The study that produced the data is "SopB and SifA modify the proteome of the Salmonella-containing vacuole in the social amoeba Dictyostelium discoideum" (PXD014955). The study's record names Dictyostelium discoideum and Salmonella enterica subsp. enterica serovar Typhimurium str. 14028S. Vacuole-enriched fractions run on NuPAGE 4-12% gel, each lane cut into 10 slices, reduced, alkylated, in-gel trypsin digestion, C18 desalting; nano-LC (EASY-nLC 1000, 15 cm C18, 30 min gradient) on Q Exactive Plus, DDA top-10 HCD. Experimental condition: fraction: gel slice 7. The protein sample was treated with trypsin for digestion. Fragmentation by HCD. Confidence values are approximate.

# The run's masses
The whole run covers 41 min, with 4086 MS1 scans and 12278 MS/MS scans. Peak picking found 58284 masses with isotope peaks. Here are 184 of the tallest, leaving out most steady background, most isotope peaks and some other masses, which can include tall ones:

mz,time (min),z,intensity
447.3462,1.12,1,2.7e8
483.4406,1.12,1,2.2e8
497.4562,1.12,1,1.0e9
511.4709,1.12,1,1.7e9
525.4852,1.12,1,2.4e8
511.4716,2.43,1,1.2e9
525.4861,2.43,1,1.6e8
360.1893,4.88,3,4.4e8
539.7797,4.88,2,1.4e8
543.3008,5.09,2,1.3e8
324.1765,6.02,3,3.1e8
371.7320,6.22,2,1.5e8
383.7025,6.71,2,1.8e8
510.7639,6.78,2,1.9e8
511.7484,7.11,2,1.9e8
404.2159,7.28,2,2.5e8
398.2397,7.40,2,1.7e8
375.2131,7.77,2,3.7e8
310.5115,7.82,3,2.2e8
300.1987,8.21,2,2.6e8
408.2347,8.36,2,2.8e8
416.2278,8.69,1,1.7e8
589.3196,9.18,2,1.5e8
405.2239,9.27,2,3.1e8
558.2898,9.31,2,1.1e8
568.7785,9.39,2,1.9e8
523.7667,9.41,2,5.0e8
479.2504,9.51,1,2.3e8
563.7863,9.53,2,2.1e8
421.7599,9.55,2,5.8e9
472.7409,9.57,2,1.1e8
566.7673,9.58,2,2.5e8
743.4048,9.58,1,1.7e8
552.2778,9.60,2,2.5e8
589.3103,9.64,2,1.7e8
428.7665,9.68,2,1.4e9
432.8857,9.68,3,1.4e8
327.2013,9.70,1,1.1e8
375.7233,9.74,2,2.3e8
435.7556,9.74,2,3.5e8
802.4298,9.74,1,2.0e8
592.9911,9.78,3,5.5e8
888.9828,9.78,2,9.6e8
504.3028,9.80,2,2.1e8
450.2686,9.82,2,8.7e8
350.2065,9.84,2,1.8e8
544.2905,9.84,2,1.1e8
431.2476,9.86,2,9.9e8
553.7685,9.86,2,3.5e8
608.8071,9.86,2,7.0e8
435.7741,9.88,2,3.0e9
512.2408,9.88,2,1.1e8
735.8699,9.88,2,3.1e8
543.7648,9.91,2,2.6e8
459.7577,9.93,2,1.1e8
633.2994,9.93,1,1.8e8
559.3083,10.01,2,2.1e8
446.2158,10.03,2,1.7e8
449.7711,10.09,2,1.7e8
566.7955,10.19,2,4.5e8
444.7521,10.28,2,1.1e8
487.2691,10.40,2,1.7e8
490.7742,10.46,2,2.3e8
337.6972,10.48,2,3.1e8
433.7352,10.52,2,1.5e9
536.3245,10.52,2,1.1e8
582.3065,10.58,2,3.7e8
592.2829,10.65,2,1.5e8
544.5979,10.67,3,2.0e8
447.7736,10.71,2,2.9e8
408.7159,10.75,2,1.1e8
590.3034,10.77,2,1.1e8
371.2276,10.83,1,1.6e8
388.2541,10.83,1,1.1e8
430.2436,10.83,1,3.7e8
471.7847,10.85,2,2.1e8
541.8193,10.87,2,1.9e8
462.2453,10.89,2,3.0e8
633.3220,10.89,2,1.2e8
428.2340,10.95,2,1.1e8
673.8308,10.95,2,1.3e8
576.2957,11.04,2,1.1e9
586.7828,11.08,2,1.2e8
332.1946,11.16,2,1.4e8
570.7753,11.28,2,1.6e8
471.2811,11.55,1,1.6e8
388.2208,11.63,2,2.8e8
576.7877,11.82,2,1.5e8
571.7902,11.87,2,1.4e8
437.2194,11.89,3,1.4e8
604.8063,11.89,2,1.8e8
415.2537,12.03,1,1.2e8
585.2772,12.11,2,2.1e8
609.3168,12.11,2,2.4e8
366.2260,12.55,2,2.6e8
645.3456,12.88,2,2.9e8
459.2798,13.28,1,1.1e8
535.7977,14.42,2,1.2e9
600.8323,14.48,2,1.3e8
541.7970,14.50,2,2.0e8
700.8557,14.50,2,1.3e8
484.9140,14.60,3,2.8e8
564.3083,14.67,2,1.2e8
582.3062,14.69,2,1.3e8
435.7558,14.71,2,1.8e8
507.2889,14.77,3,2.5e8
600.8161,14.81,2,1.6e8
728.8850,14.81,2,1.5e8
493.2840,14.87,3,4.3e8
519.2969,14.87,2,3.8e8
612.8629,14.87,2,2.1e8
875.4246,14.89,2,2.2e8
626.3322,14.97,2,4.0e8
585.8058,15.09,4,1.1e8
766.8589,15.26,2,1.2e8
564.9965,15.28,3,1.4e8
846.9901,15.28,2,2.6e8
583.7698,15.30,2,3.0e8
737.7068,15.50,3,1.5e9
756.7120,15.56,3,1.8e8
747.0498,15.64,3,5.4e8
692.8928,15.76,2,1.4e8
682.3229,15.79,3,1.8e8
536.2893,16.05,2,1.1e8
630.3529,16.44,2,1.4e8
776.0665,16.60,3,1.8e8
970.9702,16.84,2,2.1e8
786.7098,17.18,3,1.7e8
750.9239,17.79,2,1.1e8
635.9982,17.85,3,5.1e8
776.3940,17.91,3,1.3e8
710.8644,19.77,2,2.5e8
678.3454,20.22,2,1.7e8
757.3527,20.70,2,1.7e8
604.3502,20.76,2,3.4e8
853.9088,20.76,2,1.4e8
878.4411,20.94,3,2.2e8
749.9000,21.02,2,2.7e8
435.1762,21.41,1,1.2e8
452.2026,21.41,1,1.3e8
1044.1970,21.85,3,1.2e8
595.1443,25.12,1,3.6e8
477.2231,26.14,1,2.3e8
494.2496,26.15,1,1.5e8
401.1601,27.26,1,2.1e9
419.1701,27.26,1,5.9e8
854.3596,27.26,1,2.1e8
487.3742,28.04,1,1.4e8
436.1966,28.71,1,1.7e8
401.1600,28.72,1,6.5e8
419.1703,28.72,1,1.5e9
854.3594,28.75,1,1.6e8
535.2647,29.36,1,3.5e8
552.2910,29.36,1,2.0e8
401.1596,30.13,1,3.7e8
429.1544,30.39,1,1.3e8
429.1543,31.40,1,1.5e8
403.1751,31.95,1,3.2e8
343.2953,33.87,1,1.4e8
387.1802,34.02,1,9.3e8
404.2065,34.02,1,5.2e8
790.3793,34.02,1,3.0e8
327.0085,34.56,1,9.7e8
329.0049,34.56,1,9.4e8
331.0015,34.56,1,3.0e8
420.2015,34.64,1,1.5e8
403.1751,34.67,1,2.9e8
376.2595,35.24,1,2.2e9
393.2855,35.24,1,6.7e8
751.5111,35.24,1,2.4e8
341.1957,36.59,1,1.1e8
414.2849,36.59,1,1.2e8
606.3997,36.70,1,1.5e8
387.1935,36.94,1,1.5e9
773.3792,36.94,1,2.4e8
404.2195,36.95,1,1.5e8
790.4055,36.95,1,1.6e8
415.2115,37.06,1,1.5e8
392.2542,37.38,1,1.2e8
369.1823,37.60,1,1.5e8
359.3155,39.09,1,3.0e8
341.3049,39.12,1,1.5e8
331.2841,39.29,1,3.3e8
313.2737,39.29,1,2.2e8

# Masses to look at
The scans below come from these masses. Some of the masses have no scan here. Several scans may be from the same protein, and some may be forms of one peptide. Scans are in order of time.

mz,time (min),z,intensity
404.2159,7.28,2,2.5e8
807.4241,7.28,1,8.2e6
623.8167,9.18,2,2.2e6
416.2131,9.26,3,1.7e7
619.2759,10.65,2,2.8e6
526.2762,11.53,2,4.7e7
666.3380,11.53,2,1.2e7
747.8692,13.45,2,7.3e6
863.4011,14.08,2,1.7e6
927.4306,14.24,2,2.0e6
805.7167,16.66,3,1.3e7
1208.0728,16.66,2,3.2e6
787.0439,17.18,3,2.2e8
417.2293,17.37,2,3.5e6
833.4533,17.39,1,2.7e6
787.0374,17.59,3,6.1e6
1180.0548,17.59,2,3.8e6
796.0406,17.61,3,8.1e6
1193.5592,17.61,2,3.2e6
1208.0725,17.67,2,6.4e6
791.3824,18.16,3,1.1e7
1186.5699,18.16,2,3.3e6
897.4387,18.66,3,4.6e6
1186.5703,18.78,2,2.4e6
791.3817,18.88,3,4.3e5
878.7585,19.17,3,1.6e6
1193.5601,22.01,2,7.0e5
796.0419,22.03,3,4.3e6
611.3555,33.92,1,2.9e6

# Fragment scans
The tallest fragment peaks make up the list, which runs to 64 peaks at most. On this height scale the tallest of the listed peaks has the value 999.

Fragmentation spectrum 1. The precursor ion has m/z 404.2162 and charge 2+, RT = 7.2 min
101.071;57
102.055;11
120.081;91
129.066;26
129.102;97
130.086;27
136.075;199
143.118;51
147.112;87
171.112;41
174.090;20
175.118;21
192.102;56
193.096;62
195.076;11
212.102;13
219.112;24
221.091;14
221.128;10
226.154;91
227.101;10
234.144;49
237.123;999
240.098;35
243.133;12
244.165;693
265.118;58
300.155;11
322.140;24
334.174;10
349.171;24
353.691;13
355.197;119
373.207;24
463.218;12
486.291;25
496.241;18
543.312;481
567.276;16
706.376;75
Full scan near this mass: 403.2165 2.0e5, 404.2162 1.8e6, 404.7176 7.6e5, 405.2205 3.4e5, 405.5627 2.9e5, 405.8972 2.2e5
Candidate: TYGLEPK [99%]
Protein: Large ribosomal subunit protein uL10 (rplp0, P22685)
Peak assignments: 102.055 = imm E, 129.102 = y1-H2O, 130.086 = y1-NH3, 136.075 = imm Y, 143.118 = int(GL-CO), 147.112 = y1, 171.112 = int(GL), 193.096 = int(YG-CO), 221.091 = int(YG), 226.154 = y2-H2O, 227.101 = int(EP), 237.123 = a2, 243.133 = int(LE), 244.165 = y2, 265.118 = b2, 300.155 = int(GLE), 322.140 = b3, 334.174 = int(YGL), 353.691 = y6 2+, 355.197 = y3-H2O, 373.207 = y3, 463.218 = int(YGLE), 486.291 = y4, 543.312 = y5, 706.376 = y6

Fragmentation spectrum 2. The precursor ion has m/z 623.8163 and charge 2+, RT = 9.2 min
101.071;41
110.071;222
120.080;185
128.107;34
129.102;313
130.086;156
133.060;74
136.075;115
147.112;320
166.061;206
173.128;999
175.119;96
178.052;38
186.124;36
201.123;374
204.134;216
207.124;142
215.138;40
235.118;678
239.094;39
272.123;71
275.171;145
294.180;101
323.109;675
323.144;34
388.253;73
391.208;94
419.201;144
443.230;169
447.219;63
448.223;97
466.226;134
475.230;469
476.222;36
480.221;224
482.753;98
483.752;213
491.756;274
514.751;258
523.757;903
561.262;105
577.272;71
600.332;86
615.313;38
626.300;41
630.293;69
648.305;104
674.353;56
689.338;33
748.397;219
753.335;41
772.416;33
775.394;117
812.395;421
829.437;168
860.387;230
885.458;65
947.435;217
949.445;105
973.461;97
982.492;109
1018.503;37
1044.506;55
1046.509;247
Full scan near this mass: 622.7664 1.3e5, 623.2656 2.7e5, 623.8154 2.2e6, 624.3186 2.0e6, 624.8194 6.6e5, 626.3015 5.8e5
Candidate: SIPHSVM[+15.9949]NAFK [99%]
Protein: Large ribosomal subunit protein uL10 (rplp0, P22685)
Peak assignments: 110.071 = imm H, 120.080 = imm F, 129.102 = y1-H2O, 130.086 = y1-NH3, 147.112 = y1, 173.128 = a2, 201.123 = b2, 207.124 = int(PH-CO), 235.118 = int(PH), 294.180 = y2, 443.230 = y8-CH4SO 2+, 466.226 = y8-H2O 2+, 475.230 = y8 2+, 491.756 = y9-CH4SO 2+, 514.751 = y9-H2O 2+, 523.757 = y9 2+, 626.300 = y5, 748.397 = y7-CH4SO, 812.395 = y7, 885.458 = y8-CH4SO, 949.445 = y8, 1046.509 = y9

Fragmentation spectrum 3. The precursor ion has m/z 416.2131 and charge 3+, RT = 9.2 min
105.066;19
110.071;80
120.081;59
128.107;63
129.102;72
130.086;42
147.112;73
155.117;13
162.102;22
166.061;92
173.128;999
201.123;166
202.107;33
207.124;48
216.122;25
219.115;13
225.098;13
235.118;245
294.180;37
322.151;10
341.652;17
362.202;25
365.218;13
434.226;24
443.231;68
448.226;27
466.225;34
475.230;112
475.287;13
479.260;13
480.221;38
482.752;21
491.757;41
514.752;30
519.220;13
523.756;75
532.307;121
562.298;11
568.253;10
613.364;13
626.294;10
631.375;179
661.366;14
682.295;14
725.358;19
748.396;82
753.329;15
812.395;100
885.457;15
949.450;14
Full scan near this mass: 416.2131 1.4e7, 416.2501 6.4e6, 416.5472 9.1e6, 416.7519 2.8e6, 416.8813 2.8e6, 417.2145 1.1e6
Same neutral mass as scan 2, at another charge and at about the same time. Shared peaks include that scan's b2, y1, y2, y5, y7, y8, y8 2+ and y9 2+.
Candidate: SIPHSVM[+15.9949]NAFK [99%]
Protein: Large ribosomal subunit protein uL10 (rplp0, P22685)
Peak assignments: 110.071 = imm H, 120.081 = imm F, 129.102 = y1-H2O, 130.086 = y1-NH3, 147.112 = y1, 173.128 = a2, 201.123 = b2, 207.124 = int(PH-CO), 225.098 = int(HS), 235.118 = int(PH), 294.180 = y2, 322.151 = int(PHS), 365.218 = y3, 443.231 = y8-CH4SO 2+, 466.225 = y8-H2O 2+, 475.230 = y8 2+, 479.260 = y4, 491.757 = y9-CH4SO 2+, 514.752 = y9-H2O 2+, 523.756 = y9 2+, 562.298 = y5-CH4SO, 568.253 = int(PHSVM[+15.9949]), 626.294 = y5, 661.366 = y6-CH4SO, 682.295 = int(PHSVM[+15.9949]N), 725.358 = y6, 748.396 = y7-CH4SO, 812.395 = y7, 885.457 = y8-CH4SO, 949.450 = y8

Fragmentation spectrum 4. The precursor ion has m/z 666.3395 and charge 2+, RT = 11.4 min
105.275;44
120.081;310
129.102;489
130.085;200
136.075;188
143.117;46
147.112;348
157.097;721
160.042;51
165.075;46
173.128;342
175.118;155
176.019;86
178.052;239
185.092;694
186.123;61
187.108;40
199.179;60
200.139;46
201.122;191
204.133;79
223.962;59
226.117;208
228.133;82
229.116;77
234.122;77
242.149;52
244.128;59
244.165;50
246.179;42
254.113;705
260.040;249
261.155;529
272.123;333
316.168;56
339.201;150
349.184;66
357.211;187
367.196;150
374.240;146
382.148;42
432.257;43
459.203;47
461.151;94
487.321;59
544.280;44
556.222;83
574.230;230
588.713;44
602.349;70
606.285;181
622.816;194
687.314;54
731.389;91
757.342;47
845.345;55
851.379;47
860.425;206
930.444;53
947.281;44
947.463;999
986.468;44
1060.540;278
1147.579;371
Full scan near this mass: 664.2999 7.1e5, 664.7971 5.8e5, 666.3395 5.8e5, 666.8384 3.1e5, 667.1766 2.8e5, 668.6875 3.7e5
Candidate: SPSISEEDLINK [99%]
Protein: Large ribosomal subunit protein uL10 (rplp0, P22685)
Peak assignments: 129.102 = y1-H2O, 130.085 = y1-NH3, 147.112 = y1, 157.097 = a2, 173.128 = int(SI-CO), 185.092 = b2, 200.139 = int(IN-CO), 201.122 = int(SI), 228.133 = int(IN), 229.116 = int(DL), 244.128 = a3, 254.113 = b3-H2O, 261.155 = y2, 272.123 = b3, 357.211 = y3-NH3, 367.196 = b4-H2O, 374.240 = y3, 459.203 = int(ISEE), 461.151 = int(SEED), 487.321 = y4, 602.349 = y5, 622.816 = y11 2+, 731.389 = y6, 845.345 = b8, 860.425 = y7, 930.444 = y8-NH3, 947.463 = y8, 1060.540 = y9, 1147.579 = y10

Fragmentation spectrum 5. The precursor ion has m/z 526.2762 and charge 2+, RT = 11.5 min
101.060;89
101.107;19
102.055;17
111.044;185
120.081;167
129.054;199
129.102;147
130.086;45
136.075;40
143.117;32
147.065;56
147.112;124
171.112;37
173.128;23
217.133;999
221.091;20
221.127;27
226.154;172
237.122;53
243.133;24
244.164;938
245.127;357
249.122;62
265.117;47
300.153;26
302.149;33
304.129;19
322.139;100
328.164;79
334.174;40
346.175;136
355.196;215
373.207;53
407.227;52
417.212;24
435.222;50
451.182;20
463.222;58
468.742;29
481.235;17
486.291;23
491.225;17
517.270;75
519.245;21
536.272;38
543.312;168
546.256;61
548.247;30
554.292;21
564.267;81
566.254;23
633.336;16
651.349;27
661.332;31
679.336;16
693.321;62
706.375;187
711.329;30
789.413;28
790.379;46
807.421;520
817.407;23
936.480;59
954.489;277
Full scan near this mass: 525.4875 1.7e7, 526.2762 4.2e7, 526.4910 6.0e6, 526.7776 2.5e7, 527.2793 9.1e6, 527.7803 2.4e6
Relative to scan 1, this peptide measures about 244.12 Da heavier. The peaks in common include that scan's y1, y2, y3, y4, y5 and y6. Shifted by that mass: scan 1's b3 to 566.254 (b5 here).
Candidate: PFTYGLEPK [99%]
Protein: Large ribosomal subunit protein uL10 (rplp0, P22685)
Peak assignments: 101.107 = imm K, 102.055 = imm E, 120.081 = imm F, 129.102 = y1-H2O, 130.086 = y1-NH3, 136.075 = imm Y, 143.117 = int(GL-CO), 147.112 = y1, 171.112 = int(GL), 217.133 = a2, 221.091 = int(YG), 221.127 = int(FT-CO), 226.154 = y2-H2O, 237.122 = int(TY-CO), 243.133 = int(LE), 244.164 = y2, 245.127 = b2, 249.122 = int(FT), 265.117 = int(TY), 300.153 = int(GLE), 304.129 = int(TYG-H2O), 322.139 = int(TYG), 328.164 = b3-H2O, 334.174 = int(YGL), 346.175 = b3, 355.196 = y3-H2O, 373.207 = y3, 435.222 = int(TYGL), 468.742 = y8-H2O 2+, 486.291 = y4, 491.225 = b4-H2O, 517.270 = prec-H2O 2+, 543.312 = y5, 548.247 = b5-H2O, 566.254 = b5, 651.349 = a6, 661.332 = b6-H2O, 679.336 = b6, 706.375 = y6, 789.413 = y7-H2O, 790.379 = b7-H2O, 807.421 = y7, 936.480 = y8-H2O, 954.489 = y8

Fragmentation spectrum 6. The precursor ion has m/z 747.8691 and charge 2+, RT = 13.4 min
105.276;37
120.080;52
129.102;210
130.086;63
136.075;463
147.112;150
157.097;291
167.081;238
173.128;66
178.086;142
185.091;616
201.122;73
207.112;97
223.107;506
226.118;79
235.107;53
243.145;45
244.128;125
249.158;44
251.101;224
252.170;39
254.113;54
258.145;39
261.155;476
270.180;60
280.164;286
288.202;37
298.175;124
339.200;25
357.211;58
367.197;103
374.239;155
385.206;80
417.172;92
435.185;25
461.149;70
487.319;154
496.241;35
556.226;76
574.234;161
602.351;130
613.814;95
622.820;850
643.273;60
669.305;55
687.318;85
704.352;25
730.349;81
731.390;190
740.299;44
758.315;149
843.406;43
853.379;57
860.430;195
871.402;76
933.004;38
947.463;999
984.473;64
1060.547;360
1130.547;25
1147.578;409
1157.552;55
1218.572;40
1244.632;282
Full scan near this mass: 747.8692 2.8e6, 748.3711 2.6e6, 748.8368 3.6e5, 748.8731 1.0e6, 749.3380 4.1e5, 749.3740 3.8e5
Compared with scan 4, the neutral mass is about 163.06 Da heavier. Shared peaks include that scan's y4, y5, y6, y7, y8, y9, y10 and y11 2+. Shifted by that mass: scan 4's b3 to 435.185 (b4 here).
Candidate: YSPSISEEDLINK [99%]
Protein: Large ribosomal subunit protein uL10 (rplp0, P22685)
Peak assignments: 129.102 = y1-H2O, 130.086 = y1-NH3, 136.075 = imm Y, 147.112 = y1, 157.097 = int(SP-CO), 167.081 = int(SP-H2O), 173.128 = int(SI-CO), 185.091 = int(SP), 201.122 = int(SI), 223.107 = a2, 243.145 = y2-H2O, 244.128 = y2-NH3, 251.101 = b2, 261.155 = y2, 280.164 = int(PSI-H2O), 298.175 = int(PSI), 357.211 = y3-NH3, 374.239 = y3, 385.206 = int(SPSI), 417.172 = b4-H2O, 435.185 = b4, 461.149 = int(SEED), 487.319 = y4, 602.351 = y5, 613.814 = y11-H2O 2+, 622.820 = y11 2+, 731.390 = y6, 843.406 = y7-NH3, 860.430 = y7, 947.463 = y8, 1060.547 = y9, 1130.547 = y10-NH3, 1147.578 = y10, 1244.632 = y11

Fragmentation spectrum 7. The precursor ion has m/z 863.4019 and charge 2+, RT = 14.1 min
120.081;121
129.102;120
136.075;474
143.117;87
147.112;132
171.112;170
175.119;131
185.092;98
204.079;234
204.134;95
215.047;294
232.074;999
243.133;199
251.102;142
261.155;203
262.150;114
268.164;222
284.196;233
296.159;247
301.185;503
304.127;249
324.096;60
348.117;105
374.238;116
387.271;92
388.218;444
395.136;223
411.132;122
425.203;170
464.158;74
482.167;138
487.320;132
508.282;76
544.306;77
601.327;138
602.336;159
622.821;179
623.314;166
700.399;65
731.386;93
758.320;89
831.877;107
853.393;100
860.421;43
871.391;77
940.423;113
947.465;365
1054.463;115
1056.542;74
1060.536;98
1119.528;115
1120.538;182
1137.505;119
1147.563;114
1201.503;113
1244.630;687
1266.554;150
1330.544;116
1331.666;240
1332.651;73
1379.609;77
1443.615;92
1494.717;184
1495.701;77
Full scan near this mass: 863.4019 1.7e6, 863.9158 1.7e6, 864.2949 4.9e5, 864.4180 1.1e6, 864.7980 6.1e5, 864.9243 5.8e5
Against scan 6, the neutral mass is about 231.07 Da heavier. Recurring here: scan 6's y4, y6, y7, y8, y9, y10, y11 and y11 2+. Moved by the same mass: that scan's b2 to 482.167 (b4 here).
Candidate: AC[+57.0215]YSPSISEEDLINK [99%]
Protein: Large ribosomal subunit protein uL10 (rplp0, P22685)
Peak assignments: 129.102 = y1-H2O, 136.075 = imm Y, 147.112 = y1, 185.092 = int(SP), 204.079 = a2, 232.074 = b2, 251.102 = int(YS), 261.155 = y2, 374.238 = y3, 395.136 = b3, 411.132 = int(C[+57.0215]YS), 464.158 = b4-H2O, 482.167 = b4, 487.320 = y4, 622.821 = y11 2+, 731.386 = y6, 860.421 = y7, 947.465 = y8, 1060.536 = y9, 1147.563 = y10, 1244.630 = y11, 1331.666 = y12, 1494.717 = y13

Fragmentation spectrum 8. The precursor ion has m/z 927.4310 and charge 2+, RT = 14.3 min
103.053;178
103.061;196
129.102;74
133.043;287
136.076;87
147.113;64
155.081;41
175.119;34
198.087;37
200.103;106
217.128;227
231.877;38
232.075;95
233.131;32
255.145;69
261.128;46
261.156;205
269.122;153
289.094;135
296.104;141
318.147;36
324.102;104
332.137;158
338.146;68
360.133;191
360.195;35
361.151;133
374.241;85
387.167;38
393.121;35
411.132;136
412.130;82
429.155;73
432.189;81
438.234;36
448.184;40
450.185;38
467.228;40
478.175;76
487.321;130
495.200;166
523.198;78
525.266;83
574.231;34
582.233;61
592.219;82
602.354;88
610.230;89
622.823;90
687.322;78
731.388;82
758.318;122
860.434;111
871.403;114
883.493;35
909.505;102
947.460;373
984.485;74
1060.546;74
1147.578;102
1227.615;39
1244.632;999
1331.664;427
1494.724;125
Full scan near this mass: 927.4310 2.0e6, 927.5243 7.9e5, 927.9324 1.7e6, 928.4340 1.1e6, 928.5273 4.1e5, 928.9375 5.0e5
Relative to scan 7, the neutral mass is about 128.06 Da heavier. The peaks in common include scan 7's y7, y8, y9, y10, y11, y11 2+, y12 and y13. Shifted by that mass: that scan's b2 to 360.133 (b4 here), b3 to 523.198 (b5 here), b4 to 610.230 (b6 here).
Candidate: AGAC[+57.0215]YSPSISEEDLINK [99%]
Protein: Large ribosomal subunit protein uL10 (rplp0, P22685)
Peak assignments: 129.102 = y1-H2O, 133.043 = imm C(cam), 136.076 = imm Y, 147.113 = y1, 200.103 = b3, 232.075 = int(AC[+57.0215]), 261.156 = y2, 289.094 = int(GAC[+57.0215]), 296.104 = int(C[+57.0215]Y-CO), 324.102 = int(C[+57.0215]Y), 332.137 = a4, 360.133 = b4, 374.241 = y3, 393.121 = int(C[+57.0215]YS-H2O), 411.132 = int(C[+57.0215]YS), 487.321 = y4, 495.200 = a5, 523.198 = b5, 582.233 = a6, 592.219 = b6-H2O, 602.354 = y5, 610.230 = b6, 622.823 = y11 2+, 731.388 = y6, 860.434 = y7, 947.460 = y8, 1060.546 = y9, 1147.578 = y10, 1227.615 = y11-NH3, 1244.632 = y11, 1331.664 = y12, 1494.724 = y13

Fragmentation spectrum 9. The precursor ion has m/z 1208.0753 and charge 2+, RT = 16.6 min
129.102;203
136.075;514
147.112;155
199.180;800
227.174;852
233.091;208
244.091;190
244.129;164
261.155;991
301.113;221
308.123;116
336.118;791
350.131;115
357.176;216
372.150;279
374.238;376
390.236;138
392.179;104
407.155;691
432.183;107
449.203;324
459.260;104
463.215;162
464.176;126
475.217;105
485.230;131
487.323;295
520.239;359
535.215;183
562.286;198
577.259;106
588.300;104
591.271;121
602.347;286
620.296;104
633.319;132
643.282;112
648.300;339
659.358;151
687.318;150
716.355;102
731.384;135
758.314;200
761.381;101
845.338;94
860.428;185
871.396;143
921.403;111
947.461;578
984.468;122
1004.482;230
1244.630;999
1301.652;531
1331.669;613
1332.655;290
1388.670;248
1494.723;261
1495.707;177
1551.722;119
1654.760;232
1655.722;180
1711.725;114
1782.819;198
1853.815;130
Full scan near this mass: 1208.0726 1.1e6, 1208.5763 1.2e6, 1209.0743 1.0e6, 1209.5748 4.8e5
Compared with scan 8, the neutral mass is about 561.29 Da heavier. Recurring here: that scan's y4, y5, y6, y7, y8, y11, y12 and y13. Moved by the same mass: scan 8's b3 to 761.381 (b7 here), b4 to 921.403 (b8 here).
Candidate: IIYD[+57.0215]AGAC[+57.0215]YSPSISEEDLINK [90%]
Protein: Large ribosomal subunit protein uL10 (rplp0, P22685)
Peak assignments: 129.102 = y1-H2O, 136.075 = imm Y, 147.112 = y1, 199.180 = a2, 227.174 = b2, 244.091 = int(D[+57.0215]A), 244.129 = y2-NH3, 261.155 = y2, 301.113 = int(D[+57.0215]AG), 308.123 = int(YD[+57.0215]-CO), 336.118 = int(YD[+57.0215]), 372.150 = int(D[+57.0215]AGA), 374.238 = y3, 390.236 = b3, 407.155 = int(YD[+57.0215]A), 449.203 = int(IYD[+57.0215]), 464.176 = int(YD[+57.0215]AG), 487.323 = y4, 520.239 = int(IYD[+57.0215]A), 562.286 = b4, 602.347 = y5, 633.319 = b5, 731.384 = y6, 761.381 = b7, 860.428 = y7, 921.403 = b8, 947.461 = y8, 1244.630 = y11, 1331.669 = y12, 1494.723 = y13, 1654.760 = y14, 1782.819 = y16

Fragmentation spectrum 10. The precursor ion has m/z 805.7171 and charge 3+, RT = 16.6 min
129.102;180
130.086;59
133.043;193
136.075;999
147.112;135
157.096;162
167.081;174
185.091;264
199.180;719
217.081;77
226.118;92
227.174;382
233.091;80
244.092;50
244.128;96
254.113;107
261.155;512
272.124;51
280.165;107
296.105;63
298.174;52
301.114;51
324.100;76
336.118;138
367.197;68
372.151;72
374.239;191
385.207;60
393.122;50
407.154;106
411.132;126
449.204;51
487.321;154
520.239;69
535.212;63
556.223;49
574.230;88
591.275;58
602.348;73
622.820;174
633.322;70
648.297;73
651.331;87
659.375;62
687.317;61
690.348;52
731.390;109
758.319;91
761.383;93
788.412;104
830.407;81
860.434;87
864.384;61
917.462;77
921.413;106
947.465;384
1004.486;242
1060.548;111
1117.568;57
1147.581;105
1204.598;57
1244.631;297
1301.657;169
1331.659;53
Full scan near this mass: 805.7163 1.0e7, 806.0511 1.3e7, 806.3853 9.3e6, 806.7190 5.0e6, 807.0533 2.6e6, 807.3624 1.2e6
Same neutral mass as scan 9, at another charge and at about the same time. Shared peaks include scan 9's y3, y4, y5, y6, y7, y8, y11 and y12.
Candidate: IIYD[+57.0215]AGAC[+57.0215]YSPSISEEDLINK [70%]; or anything else [30%]
Protein: Large ribosomal subunit protein uL10 (rplp0, P22685), if the peptide is right
Peak assignments: 129.102 = y1-H2O, 130.086 = y1-NH3, 133.043 = imm C(cam), 136.075 = imm Y, 147.112 = y1, 157.096 = int(SP-CO), 167.081 = int(SP-H2O), 185.091 = int(SP), 199.180 = a2, 217.081 = int(SE), 227.174 = b2, 244.092 = int(D[+57.0215]A), 244.128 = y2-NH3, 254.113 = int(SPS-H2O), 261.155 = y2, 272.124 = int(SPS), 280.165 = int(PSI-H2O), 296.105 = int(C[+57.0215]Y-CO), 298.174 = int(PSI), 301.114 = int(D[+57.0215]AG), 324.100 = int(C[+57.0215]Y), 336.118 = int(YD[+57.0215]), 372.151 = int(D[+57.0215]AGA), 374.239 = y3, 385.207 = int(SPSI), 393.122 = int(C[+57.0215]YS-H2O), 407.154 = int(YD[+57.0215]A), 411.132 = int(C[+57.0215]YS), 449.204 = int(IYD[+57.0215]), 487.321 = y4, 520.239 = int(IYD[+57.0215]A), 602.348 = y5, 622.820 = y11 2+, 633.322 = b5, 690.348 = b6, 731.390 = y6, 761.383 = b7, 860.434 = y7, 921.413 = b8, 947.465 = y8, 1060.548 = y9, 1147.581 = y10, 1244.631 = y11, 1331.659 = y12

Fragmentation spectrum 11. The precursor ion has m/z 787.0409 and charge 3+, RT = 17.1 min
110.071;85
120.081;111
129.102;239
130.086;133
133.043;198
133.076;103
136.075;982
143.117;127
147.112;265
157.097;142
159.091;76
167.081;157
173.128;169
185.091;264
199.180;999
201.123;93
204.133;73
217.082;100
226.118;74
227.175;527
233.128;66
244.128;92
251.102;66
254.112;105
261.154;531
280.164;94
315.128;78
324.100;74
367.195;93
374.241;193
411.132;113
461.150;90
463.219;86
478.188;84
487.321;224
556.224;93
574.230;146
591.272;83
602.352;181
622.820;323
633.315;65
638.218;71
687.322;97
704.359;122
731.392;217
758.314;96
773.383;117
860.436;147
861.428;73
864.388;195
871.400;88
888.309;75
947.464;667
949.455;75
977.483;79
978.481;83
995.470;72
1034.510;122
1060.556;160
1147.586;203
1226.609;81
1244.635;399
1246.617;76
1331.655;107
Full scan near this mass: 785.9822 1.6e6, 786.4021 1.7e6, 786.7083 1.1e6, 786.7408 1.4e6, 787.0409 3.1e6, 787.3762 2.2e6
Candidate: IIYDAGAC[+57.0215]YSPSISEEDLINK with an M+1 precursor [99%]
Protein: Large ribosomal subunit protein uL10 (rplp0, P22685)
Peak assignments: 129.102 = y1-H2O, 130.086 = y1-NH3, 133.043 = imm C(cam), 136.075 = imm Y, 147.112 = y1, 157.097 = int(SP-CO), 167.081 = int(SP-H2O), 173.128 = int(SI-CO), 185.091 = int(SP), 199.180 = a2, 201.123 = int(SI), 217.082 = int(SE), 227.175 = b2, 244.128 = y2-NH3, 251.102 = int(YS), 261.154 = y2, 315.128 = int(DAGA), 324.100 = int(C[+57.0215]Y), 374.241 = y3, 411.132 = int(C[+57.0215]YS), 461.150 = int(SEED), 463.219 = int(IYDA), 487.321 = y4, 602.352 = y5, 622.820 = y11 2+, 633.315 = b6, 704.359 = b7, 731.392 = y6, 860.436 = y7, 864.388 = b8, 947.464 = y8, 1060.556 = y9, 1147.586 = y10, 1226.609 = y11-H2O, 1244.635 = y11, 1331.655 = y12

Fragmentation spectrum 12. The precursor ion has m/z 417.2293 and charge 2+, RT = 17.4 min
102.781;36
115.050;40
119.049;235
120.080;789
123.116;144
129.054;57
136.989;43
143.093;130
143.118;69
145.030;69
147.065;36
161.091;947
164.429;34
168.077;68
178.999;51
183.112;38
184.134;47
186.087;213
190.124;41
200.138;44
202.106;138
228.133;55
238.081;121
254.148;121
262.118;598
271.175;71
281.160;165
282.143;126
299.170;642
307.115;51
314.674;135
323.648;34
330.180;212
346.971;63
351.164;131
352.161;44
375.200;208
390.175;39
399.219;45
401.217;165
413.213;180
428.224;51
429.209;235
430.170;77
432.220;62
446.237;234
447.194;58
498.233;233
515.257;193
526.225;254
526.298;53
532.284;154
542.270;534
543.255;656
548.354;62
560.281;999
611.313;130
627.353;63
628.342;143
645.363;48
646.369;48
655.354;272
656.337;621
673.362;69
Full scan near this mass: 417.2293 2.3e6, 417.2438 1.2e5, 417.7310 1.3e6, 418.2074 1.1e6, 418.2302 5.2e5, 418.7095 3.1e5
Candidate: QGIFNIAA [98%]
Protein: Large ribosomal subunit protein uL10 (rplp0, P22685)
Peak assignments: 120.080 = imm F, 161.091 = y2, 168.077 = b2-H2O, 186.087 = b2, 200.138 = int(NI-CO), 228.133 = int(NI), 262.118 = int(FN), 271.175 = a3, 281.160 = b3-H2O, 282.143 = b3-NH3, 299.170 = b3, 375.200 = int(IFN), 428.224 = b4-H2O, 429.209 = b4-NH3, 432.220 = int(GIFN), 446.237 = b4, 532.284 = a5, 542.270 = b5-H2O, 543.255 = b5-NH3, 560.281 = b5, 655.354 = b6-H2O, 656.337 = b6-NH3, 673.362 = b6

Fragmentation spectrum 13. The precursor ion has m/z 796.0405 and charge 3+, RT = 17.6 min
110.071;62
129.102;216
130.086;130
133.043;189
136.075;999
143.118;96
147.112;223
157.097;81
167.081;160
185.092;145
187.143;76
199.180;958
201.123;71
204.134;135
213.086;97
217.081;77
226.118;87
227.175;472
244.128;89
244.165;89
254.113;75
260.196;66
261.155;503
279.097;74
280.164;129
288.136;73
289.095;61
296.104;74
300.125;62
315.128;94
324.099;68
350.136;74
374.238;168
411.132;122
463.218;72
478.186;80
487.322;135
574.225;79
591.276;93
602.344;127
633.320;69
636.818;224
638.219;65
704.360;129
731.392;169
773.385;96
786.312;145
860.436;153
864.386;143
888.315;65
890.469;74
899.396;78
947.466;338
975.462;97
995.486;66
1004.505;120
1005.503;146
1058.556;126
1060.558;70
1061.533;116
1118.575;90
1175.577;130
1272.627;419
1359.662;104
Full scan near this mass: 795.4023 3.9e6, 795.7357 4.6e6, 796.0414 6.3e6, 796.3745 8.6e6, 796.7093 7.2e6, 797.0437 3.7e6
Compared with scan 9, the neutral mass is about 29.04 Da lighter. Recurring here: that scan's y1, y2, y3, y4, y5, y6, y7 and y8.
Candidate: IIYDAGAC[+57.0215]YSPS[+27.9949]ISEEDLINK [85%]; or anything else [15%]
Protein: Large ribosomal subunit protein uL10 (rplp0, P22685)
Peak assignments: 129.102 = y1-H2O, 130.086 = y1-NH3, 133.043 = imm C(cam), 136.075 = imm Y, 147.112 = y1, 157.097 = int(SP-CO), 167.081 = int(SP-H2O), 185.092 = int(SP), 199.180 = a2, 201.123 = int(IS), 213.086 = int(PS[+27.9949]), 217.081 = int(SE), 227.175 = b2, 244.128 = y2-NH3, 244.165 = y4 2+, 261.155 = y2, 279.097 = int(YD), 289.095 = int(GAC[+57.0215]), 296.104 = int(C[+57.0215]Y-CO), 315.128 = int(DAGA), 324.099 = int(C[+57.0215]Y), 350.136 = int(YDA), 374.238 = y3, 411.132 = int(C[+57.0215]YS), 463.218 = int(IYDA), 487.322 = y4, 602.344 = y5, 633.320 = b6, 636.818 = y11 2+, 704.360 = b7, 731.392 = y6, 860.436 = y7, 864.386 = b8, 947.466 = y8, 1060.558 = y9, 1175.577 = y10, 1272.627 = y11, 1359.662 = y12

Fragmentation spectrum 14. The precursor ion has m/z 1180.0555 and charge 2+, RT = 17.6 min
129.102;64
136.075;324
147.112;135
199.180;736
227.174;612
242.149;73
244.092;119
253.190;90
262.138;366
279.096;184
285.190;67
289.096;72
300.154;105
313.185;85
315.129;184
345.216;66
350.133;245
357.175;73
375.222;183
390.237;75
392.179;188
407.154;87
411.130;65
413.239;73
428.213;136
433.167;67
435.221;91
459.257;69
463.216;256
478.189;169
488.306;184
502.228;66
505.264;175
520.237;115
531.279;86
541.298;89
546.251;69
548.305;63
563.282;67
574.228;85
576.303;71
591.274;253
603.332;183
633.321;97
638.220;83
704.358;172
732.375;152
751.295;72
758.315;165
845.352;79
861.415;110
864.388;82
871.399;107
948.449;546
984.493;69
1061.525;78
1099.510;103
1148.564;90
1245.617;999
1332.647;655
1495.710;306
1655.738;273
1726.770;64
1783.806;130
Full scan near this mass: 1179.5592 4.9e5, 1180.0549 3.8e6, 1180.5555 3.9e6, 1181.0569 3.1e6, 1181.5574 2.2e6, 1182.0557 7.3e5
Compared with scan 9, this peptide measures about 56.04 Da lighter. The peaks in common include scan 9's b2, b3 and y1. Shifted by that mass: that scan's y16 to 1726.770 (y15 here).
Candidate: IIYDAGAC[+57.0215]YSPSISEEDLIN[+0.9840]K [99%]
Protein: Large ribosomal subunit protein uL10 (rplp0, P22685)
Peak assignments: 129.102 = y1-H2O, 136.075 = imm Y, 147.112 = y1, 199.180 = a2, 227.174 = b2, 244.092 = int(DAG), 262.138 = y2, 279.096 = int(YD), 289.096 = int(GAC[+57.0215]), 315.129 = int(DAGA), 350.133 = int(YDA), 375.222 = y3, 390.237 = b3, 392.179 = int(IYD), 407.154 = int(YDAG), 411.130 = int(C[+57.0215]YS), 463.216 = int(IYDA), 488.306 = y4, 505.264 = b4, 548.305 = a5, 576.303 = b5, 603.332 = y5, 633.321 = b6, 704.358 = b7, 732.375 = y6, 861.415 = y7, 864.388 = b8, 948.449 = y8, 1061.525 = y9, 1148.564 = y10, 1245.617 = y11, 1332.647 = y12, 1495.710 = y13, 1655.738 = y14, 1726.770 = y15, 1783.806 = y16

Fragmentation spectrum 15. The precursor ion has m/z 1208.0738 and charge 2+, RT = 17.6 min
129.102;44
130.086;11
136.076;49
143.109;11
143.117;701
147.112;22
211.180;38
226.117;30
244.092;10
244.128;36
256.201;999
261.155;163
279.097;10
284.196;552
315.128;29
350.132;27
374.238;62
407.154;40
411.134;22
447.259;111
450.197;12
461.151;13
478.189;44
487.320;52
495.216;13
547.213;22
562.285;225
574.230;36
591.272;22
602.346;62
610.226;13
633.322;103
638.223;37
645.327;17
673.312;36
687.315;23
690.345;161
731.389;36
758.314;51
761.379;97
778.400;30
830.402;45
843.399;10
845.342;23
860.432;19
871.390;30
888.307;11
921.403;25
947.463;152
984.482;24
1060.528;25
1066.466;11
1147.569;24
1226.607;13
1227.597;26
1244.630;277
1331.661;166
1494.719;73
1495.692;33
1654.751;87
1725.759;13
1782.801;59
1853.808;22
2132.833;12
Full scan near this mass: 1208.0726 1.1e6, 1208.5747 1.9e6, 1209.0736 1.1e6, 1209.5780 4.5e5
The same precursor as scan 9. A modification may sit on another residue here, which would move the fragments between the two sites. The peaks in common include scan 9's y6, y7, y8, y11, y12, y13, y14 and y16.
Candidate: [+57.0215]-IIYDAGAC[+57.0215]YSPSISEEDLINK [70%]; or anything else [30%]
Protein: Large ribosomal subunit protein uL10 (rplp0, P22685), if the peptide is right
Peak assignments: 129.102 = y1-H2O, 130.086 = y1-NH3, 136.076 = imm Y, 143.117 = a1, 147.112 = y1, 244.092 = int(DAG), 244.128 = y2-NH3, 256.201 = a2, 261.155 = y2, 279.097 = int(YD), 284.196 = b2, 315.128 = int(DAGA), 350.132 = int(YDA), 374.238 = y3, 407.154 = int(YDAG), 411.134 = int(C[+57.0215]YS), 447.259 = b3, 461.151 = int(SEED), 487.320 = y4, 562.285 = b4, 602.346 = y5, 633.322 = b5, 690.345 = b6, 731.389 = y6, 761.379 = b7, 843.399 = y7-NH3, 860.432 = y7, 921.403 = b8, 947.463 = y8, 1066.466 = y19 2+, 1147.569 = y10, 1226.607 = y11-H2O, 1227.597 = y11-NH3, 1244.630 = y11, 1331.661 = y12, 1494.719 = y13, 1654.751 = y14, 1782.801 = y16

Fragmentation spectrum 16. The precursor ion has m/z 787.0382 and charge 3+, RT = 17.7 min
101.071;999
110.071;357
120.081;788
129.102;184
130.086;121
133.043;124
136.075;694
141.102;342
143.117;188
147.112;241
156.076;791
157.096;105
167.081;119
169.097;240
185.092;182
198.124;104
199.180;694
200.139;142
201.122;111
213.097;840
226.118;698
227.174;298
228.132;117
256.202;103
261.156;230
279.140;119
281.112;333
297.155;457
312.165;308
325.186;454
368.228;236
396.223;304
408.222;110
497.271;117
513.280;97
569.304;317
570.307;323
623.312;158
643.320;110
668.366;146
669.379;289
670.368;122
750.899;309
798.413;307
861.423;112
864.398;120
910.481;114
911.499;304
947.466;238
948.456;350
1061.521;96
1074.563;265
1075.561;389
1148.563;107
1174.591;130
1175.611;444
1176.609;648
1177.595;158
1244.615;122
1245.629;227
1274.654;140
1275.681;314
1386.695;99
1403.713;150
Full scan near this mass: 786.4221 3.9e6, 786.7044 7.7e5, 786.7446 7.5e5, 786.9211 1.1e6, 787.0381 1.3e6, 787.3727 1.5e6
Candidate: IIYDAGAC[+57.0215]YSPSISEEDLIN[+0.9840]K [35%]; or anything else [65%]
Protein: Large ribosomal subunit protein uL10 (rplp0, P22685), if the peptide is right
Peak assignments: 129.102 = y1-H2O, 130.086 = y1-NH3, 133.043 = imm C(cam), 136.075 = imm Y, 147.112 = y1, 199.180 = a2, 227.174 = b2, 623.312 = y11 2+, 861.423 = y7, 864.398 = b8, 948.456 = y8, 1061.521 = y9, 1148.563 = y10, 1245.629 = y11

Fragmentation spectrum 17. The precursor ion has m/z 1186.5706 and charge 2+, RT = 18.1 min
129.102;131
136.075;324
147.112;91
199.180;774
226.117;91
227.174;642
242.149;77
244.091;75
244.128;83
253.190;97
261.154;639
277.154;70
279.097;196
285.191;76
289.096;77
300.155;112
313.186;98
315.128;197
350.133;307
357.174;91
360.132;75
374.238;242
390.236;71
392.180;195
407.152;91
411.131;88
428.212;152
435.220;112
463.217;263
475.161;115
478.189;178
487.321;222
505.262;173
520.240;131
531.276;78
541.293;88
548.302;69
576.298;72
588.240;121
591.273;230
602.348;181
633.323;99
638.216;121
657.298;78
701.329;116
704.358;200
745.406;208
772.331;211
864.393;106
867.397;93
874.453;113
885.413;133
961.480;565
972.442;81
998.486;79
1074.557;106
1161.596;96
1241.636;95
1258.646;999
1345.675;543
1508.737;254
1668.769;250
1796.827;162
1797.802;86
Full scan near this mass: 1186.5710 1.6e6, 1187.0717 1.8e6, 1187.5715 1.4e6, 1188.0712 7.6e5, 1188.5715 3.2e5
Relative to scan 9, the neutral mass is about 43.01 Da lighter. The peaks in common include scan 9's b2, b3, y1, y2, y3, y4 and y5.
Candidate: IIYDAGAC[+57.0215]YSPSISEE[+14.0157]DLINK [90%]
Protein: Large ribosomal subunit protein uL10 (rplp0, P22685)
Peak assignments: 129.102 = y1-H2O, 136.075 = imm Y, 147.112 = y1, 199.180 = a2, 227.174 = b2, 244.091 = int(DAG), 244.128 = y2-NH3, 261.154 = y2, 277.154 = int(IY), 279.097 = int(YD), 289.096 = int(GAC[+57.0215]), 315.128 = int(DAGA), 350.133 = int(YDA), 360.132 = int(AGAC[+57.0215]), 374.238 = y3, 390.236 = b3, 392.180 = int(IYD), 407.152 = int(YDAG), 411.131 = int(C[+57.0215]YS), 463.217 = int(IYDA), 487.321 = y4, 505.262 = b4, 548.302 = a5, 576.298 = b5, 602.348 = y5, 633.323 = b6, 704.358 = b7, 745.406 = y6, 864.393 = b8, 874.453 = y7, 961.480 = y8, 1074.557 = y9, 1161.596 = y10, 1258.646 = y11, 1345.675 = y12, 1508.737 = y13, 1668.769 = y14, 1796.827 = y16

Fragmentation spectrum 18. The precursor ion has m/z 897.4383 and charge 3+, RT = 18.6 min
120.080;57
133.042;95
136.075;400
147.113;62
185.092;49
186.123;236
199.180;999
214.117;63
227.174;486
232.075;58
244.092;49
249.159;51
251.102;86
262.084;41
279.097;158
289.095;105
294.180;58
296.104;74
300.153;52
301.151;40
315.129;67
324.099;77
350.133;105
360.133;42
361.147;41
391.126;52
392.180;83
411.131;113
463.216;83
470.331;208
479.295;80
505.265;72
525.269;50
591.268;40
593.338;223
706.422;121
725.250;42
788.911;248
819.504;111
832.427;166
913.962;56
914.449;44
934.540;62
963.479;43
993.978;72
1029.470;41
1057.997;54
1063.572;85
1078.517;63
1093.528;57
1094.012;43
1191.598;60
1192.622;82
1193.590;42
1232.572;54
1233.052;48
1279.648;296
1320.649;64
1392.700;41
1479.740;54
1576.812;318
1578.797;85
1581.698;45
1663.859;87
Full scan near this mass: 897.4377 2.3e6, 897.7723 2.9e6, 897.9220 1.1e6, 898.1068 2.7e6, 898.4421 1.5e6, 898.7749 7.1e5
Against scan 13, this peptide measures about 304.19 Da heavier. The peaks in common include that scan's b2 and y1. Shifted by that mass, divided by the ion's charge: scan 13's y10 to 1479.740 (y12 here), y11 to 1576.812 (y13 here), y11 2+ to 788.911 (y13 2+ here), y12 to 1663.859 (y14 here).
Candidate: IIYDAGAC[+57.0215]YSPSISEEDLINK[+57.0215]FK [90%]
Protein: Large ribosomal subunit protein uL10 (rplp0, P22685)
Peak assignments: 120.080 = imm F, 133.042 = imm C(cam), 136.075 = imm Y, 147.113 = y1, 185.092 = int(SP), 199.180 = a2, 227.174 = b2, 232.075 = int(AC[+57.0215]), 244.092 = int(DAG), 251.102 = int(YS), 279.097 = int(YD), 289.095 = int(GAC[+57.0215]), 294.180 = y2, 296.104 = int(C[+57.0215]Y-CO), 315.129 = int(DAGA), 324.099 = int(C[+57.0215]Y), 350.133 = int(YDA), 360.133 = int(AGAC[+57.0215]), 392.180 = int(IYD), 411.131 = int(C[+57.0215]YS), 463.216 = int(IYDA), 479.295 = y3, 505.265 = b4, 593.338 = y4, 706.422 = y5, 788.911 = y13 2+, 819.504 = y6, 832.427 = y14 2+, 913.962 = y15 2+, 934.540 = y7, 993.978 = y16 2+, 1057.997 = y18 2+, 1063.572 = y8, 1093.528 = y19 2+, 1192.622 = y9, 1232.572 = y21 2+, 1279.648 = y10, 1479.740 = y12, 1576.812 = y13, 1663.859 = y14

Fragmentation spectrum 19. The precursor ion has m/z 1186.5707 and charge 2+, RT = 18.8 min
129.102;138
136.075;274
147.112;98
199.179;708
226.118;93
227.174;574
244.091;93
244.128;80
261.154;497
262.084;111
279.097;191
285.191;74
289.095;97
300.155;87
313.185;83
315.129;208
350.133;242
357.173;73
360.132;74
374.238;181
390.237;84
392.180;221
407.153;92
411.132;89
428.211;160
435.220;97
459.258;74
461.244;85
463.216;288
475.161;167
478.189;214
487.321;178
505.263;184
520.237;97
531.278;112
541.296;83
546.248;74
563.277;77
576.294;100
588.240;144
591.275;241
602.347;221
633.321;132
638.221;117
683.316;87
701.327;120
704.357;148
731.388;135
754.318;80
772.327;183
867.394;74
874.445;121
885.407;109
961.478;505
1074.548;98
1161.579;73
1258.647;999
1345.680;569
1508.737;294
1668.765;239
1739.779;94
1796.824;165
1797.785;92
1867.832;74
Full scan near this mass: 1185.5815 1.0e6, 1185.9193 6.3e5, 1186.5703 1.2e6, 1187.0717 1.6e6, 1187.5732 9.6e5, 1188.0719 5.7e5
Same precursor as scan 17. A modification may sit on another residue here, which would move the fragments between the two sites. Recurring here: that scan's y5, y7, y8, y11, y12, y13, y14 and y16.
Candidate: IIYDAGAC[+57.0215]YSPSISE[+14.0157]EDLINK [90%]
Protein: Large ribosomal subunit protein uL10 (rplp0, P22685)
Peak assignments: 129.102 = y1-H2O, 136.075 = imm Y, 147.112 = y1, 199.179 = a2, 227.174 = b2, 244.091 = int(DAG), 244.128 = y2-NH3, 261.154 = y2, 279.097 = int(YD), 289.095 = int(GAC[+57.0215]), 315.129 = int(DAGA), 350.133 = int(YDA), 360.132 = int(AGAC[+57.0215]), 374.238 = y3, 390.237 = b3, 392.180 = int(IYD), 407.153 = int(YDAG), 411.132 = int(C[+57.0215]YS), 463.216 = int(IYDA), 475.161 = int(SE[+14.0157]ED), 487.321 = y4, 505.263 = b4, 576.294 = b5, 602.347 = y5, 633.321 = b6, 704.357 = b7, 731.388 = y6, 874.445 = y7, 961.478 = y8, 1258.647 = y11, 1345.680 = y12, 1508.737 = y13, 1668.765 = y14, 1796.824 = y16

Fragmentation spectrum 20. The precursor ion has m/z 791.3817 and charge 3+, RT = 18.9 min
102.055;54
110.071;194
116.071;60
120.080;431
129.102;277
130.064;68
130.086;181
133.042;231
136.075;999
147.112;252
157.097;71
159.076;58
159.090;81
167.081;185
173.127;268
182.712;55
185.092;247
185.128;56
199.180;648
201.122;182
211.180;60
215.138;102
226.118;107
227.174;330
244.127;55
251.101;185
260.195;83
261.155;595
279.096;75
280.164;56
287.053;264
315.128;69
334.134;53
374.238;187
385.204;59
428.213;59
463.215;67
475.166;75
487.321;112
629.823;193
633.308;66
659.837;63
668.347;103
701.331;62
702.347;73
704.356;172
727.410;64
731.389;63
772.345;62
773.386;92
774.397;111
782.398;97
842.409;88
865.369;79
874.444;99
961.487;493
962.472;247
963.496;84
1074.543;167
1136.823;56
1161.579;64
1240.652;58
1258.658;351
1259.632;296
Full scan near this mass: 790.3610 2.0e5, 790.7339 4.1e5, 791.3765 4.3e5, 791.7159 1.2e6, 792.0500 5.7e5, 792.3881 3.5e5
Same neutral mass as scan 17, in a different charge state. A modification may sit on another residue here, which would move the fragments between the two sites. The peaks in common include that scan's y1, y2, y3, y4, y7, y8, y10 and y11.
Candidate: IIYDAGAC[+57.0215]YSPSISE[+14.0157]EDLINK [85%]; or anything else [15%]
Protein: Large ribosomal subunit protein uL10 (rplp0, P22685)
Peak assignments: 102.055 = imm E, 129.102 = y1-H2O, 130.086 = y1-NH3, 133.042 = imm C(cam), 136.075 = imm Y, 147.112 = y1, 157.097 = int(SP-CO), 167.081 = int(SP-H2O), 173.127 = int(SI-CO), 185.092 = int(SP), 199.180 = a2, 201.122 = int(SI), 227.174 = b2, 244.127 = y2-NH3, 251.101 = int(YS), 261.155 = y2, 279.096 = int(YD), 315.128 = int(DAGA), 374.238 = y3, 385.204 = int(SPSI), 463.215 = int(IYDA), 475.166 = int(SE[+14.0157]ED), 487.321 = y4, 629.823 = y11 2+, 704.356 = b7, 731.389 = y6, 874.444 = y7, 961.487 = y8, 1161.579 = y10, 1240.652 = y11-H2O, 1258.658 = y11

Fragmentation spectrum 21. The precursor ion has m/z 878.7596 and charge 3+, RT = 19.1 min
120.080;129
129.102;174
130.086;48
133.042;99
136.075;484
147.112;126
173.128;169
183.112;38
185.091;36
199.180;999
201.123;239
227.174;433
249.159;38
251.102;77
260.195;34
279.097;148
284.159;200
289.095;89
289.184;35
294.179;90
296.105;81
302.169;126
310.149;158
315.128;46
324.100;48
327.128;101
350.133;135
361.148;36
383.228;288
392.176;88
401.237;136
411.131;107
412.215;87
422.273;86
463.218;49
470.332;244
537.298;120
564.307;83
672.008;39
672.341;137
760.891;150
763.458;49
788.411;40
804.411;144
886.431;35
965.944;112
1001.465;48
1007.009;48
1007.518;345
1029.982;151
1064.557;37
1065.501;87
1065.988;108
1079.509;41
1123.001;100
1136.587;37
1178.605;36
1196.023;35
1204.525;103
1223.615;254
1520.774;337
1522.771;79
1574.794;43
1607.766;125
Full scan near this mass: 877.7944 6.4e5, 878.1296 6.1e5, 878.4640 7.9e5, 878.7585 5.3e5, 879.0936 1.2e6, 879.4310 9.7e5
Compared with scan 18, the neutral mass is about 56.04 Da lighter. Recurring here: that scan's b2, y1 and y2. Shifted by that mass: scan 18's y4 to 537.298, y6 to 763.458, y8 to 1007.518, y9 to 1136.587, y10 to 1223.615.
Candidate: IIYDAGAC[+57.0215]YSPSISEEDLIN[+0.9840]KFK [99%]
Protein: Large ribosomal subunit protein uL10 (rplp0, P22685)
Peak assignments: 120.080 = imm F, 129.102 = y1-H2O, 130.086 = y1-NH3, 133.042 = imm C(cam), 136.075 = imm Y, 147.112 = y1, 173.128 = int(SI-CO), 183.112 = int(SI-H2O), 185.091 = int(SP), 199.180 = a2, 201.123 = int(SI), 227.174 = b2, 251.102 = int(YS), 279.097 = int(YD), 289.095 = int(GAC[+57.0215]), 294.179 = y2, 296.105 = int(C[+57.0215]Y-CO), 315.128 = int(DAGA), 324.100 = int(C[+57.0215]Y), 350.133 = int(YDA), 392.176 = int(IYD), 411.131 = int(C[+57.0215]YS), 422.273 = y3, 463.218 = int(IYDA), 537.298 = y4, 760.891 = y13 2+, 763.458 = y6, 804.411 = y14 2+, 965.944 = y16 2+, 1001.465 = y17 2+, 1007.518 = y8, 1029.982 = y18 2+, 1065.501 = y19 2+, 1123.001 = y20 2+, 1136.587 = y9, 1196.023 = y21-NH3 2+, 1204.525 = y21 2+, 1223.615 = y10, 1520.774 = y13

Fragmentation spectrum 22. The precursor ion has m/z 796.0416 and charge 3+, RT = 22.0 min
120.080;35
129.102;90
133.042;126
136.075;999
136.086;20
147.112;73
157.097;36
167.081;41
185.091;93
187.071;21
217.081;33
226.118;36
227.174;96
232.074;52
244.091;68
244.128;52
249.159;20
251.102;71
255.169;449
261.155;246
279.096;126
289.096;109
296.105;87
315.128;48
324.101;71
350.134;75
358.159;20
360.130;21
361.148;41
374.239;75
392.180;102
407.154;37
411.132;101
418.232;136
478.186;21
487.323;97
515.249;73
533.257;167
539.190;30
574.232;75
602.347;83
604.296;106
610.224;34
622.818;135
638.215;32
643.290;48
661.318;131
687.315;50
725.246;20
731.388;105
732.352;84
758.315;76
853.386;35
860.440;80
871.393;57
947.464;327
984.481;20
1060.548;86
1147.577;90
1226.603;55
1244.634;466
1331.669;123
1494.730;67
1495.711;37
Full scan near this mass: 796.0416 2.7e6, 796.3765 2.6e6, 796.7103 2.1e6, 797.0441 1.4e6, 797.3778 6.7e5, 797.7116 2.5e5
Same precursor as scan 13, but 4 min later. A modification may sit on another residue here, which would move the fragments between the two sites. Shared peaks include that scan's y2, y3, y4, y5, y6, y7, y8 and y9.
Candidate: [+27.9949]-IIYDAGAC[+57.0215]YSPSISEEDLINK [85%]; or anything else [15%]
Protein: Large ribosomal subunit protein uL10 (rplp0, P22685)
Peak assignments: 129.102 = y1-H2O, 133.042 = imm C(cam), 136.075 = imm Y, 147.112 = y1, 157.097 = int(SP-CO), 167.081 = int(SP-H2O), 185.091 = int(SP), 187.071 = int(DA), 217.081 = int(SE), 227.174 = a2, 232.074 = int(AC[+57.0215]), 244.091 = int(DAG), 244.128 = y2-NH3, 251.102 = int(YS), 255.169 = b2, 261.155 = y2, 279.096 = int(YD), 289.096 = int(GAC[+57.0215]), 296.105 = int(C[+57.0215]Y-CO), 315.128 = int(DAGA), 324.101 = int(C[+57.0215]Y), 350.134 = int(YDA), 358.159 = int(EDL), 360.130 = int(AGAC[+57.0215]), 374.239 = y3, 392.180 = int(IYD), 407.154 = int(YDAG), 411.132 = int(C[+57.0215]YS), 418.232 = b3, 487.323 = y4, 515.249 = b4-H2O, 533.257 = b4, 602.347 = y5, 604.296 = b5, 622.818 = y11 2+, 643.290 = int(PSISEE), 661.318 = b6, 731.388 = y6, 732.352 = b7, 860.440 = y7, 947.464 = y8, 1060.548 = y9, 1147.577 = y10, 1244.634 = y11, 1331.669 = y12, 1494.730 = y13

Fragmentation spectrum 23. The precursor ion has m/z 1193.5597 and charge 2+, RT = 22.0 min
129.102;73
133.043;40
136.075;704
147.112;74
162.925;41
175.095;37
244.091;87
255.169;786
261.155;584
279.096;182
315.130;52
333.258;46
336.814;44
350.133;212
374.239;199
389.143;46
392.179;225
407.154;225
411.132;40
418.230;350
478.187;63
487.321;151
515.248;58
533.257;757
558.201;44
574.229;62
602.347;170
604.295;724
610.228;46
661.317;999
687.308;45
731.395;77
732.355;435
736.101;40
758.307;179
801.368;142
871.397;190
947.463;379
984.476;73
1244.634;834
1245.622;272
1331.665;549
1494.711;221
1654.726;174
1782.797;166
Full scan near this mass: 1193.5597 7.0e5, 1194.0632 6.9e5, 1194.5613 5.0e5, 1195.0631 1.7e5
Same neutral mass as scan 22, in a different charge state and at about the same time. The peaks in common include scan 22's y3, y4, y5, y6, y8, y11, y12 and y13.
Candidate: [+27.9949]-IIYDAGAC[+57.0215]YSPSISEEDLINK [90%]
Protein: Large ribosomal subunit protein uL10 (rplp0, P22685)
Peak assignments: 129.102 = y1-H2O, 133.043 = imm C(cam), 136.075 = imm Y, 147.112 = y1, 244.091 = int(DAG), 255.169 = b2, 261.155 = y2, 279.096 = int(YD), 315.130 = int(DAGA), 350.133 = int(YDA), 374.239 = y3, 392.179 = int(IYD), 407.154 = int(YDAG), 411.132 = int(C[+57.0215]YS), 418.230 = b3, 487.321 = y4, 515.248 = b4-H2O, 533.257 = b4, 602.347 = y5, 604.295 = b5, 661.317 = b6, 731.395 = y6, 732.355 = b7, 947.463 = y8, 1244.634 = y11, 1331.665 = y12, 1494.711 = y13, 1782.797 = y16

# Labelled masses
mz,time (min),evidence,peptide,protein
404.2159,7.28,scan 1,TYGLEPK,rplp0
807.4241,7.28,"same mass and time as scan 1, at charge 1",TYGLEPK,rplp0
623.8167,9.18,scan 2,SIPHSVM[+15.9949]NAFK,rplp0
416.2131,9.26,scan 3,SIPHSVM[+15.9949]NAFK,rplp0
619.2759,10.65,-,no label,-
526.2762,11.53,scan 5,PFTYGLEPK,rplp0
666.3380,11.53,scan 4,SPSISEEDLINK,rplp0
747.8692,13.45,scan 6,YSPSISEEDLINK,rplp0
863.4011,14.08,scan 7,AC[+57.0215]YSPSISEEDLINK,rplp0
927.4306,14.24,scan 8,AGAC[+57.0215]YSPSISEEDLINK,rplp0
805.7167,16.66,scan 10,IIYD[+57.0215]AGAC[+57.0215]YSPSISEEDLINK (uncertain),"rplp0, if the peptide is right"
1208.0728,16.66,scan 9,IIYD[+57.0215]AGAC[+57.0215]YSPSISEEDLINK,rplp0
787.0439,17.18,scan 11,IIYDAGAC[+57.0215]YSPSISEEDLINK with an M+1 precursor,rplp0
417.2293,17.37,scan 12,QGIFNIAA,rplp0
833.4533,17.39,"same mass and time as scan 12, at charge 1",QGIFNIAA,rplp0
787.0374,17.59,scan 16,IIYDAGAC[+57.0215]YSPSISEEDLIN[+0.9840]K (only a guess),"rplp0, if the peptide is right"
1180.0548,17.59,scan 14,IIYDAGAC[+57.0215]YSPSISEEDLIN[+0.9840]K,rplp0
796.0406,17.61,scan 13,IIYDAGAC[+57.0215]YSPS[+27.9949]ISEEDLINK,rplp0
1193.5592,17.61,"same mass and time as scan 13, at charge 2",IIYDAGAC[+57.0215]YSPS[+27.9949]ISEEDLINK,rplp0
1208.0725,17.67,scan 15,[+57.0215]-IIYDAGAC[+57.0215]YSPSISEEDLINK (uncertain),"rplp0, if the peptide is right"
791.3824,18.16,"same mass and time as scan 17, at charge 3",IIYDAGAC[+57.0215]YSPSISEE[+14.0157]DLINK,rplp0
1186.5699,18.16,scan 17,IIYDAGAC[+57.0215]YSPSISEE[+14.0157]DLINK,rplp0
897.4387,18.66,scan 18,IIYDAGAC[+57.0215]YSPSISEEDLINK[+57.0215]FK,rplp0
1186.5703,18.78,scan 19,IIYDAGAC[+57.0215]YSPSISE[+14.0157]EDLINK,rplp0
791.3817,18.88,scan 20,IIYDAGAC[+57.0215]YSPSISE[+14.0157]EDLINK,rplp0
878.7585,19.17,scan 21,IIYDAGAC[+57.0215]YSPSISEEDLIN[+0.9840]KFK,rplp0
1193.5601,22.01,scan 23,[+27.9949]-IIYDAGAC[+57.0215]YSPSISEEDLINK,rplp0
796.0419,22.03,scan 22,[+27.9949]-IIYDAGAC[+57.0215]YSPSISEEDLINK,rplp0
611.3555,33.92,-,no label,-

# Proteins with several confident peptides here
- Scans 1, 2, 3, 4, 5, 6, 7, 8, 9, 11, 12, 13, 14, 17, 18, 19, 20, 21, 22 and 23: 10 peptides of Large ribosomal subunit protein uL10 (rplp0, P22685). These scans cover residues 181-220 and 232-242 of its 305 residues. Scans 10, 15 and 16 may belong here too.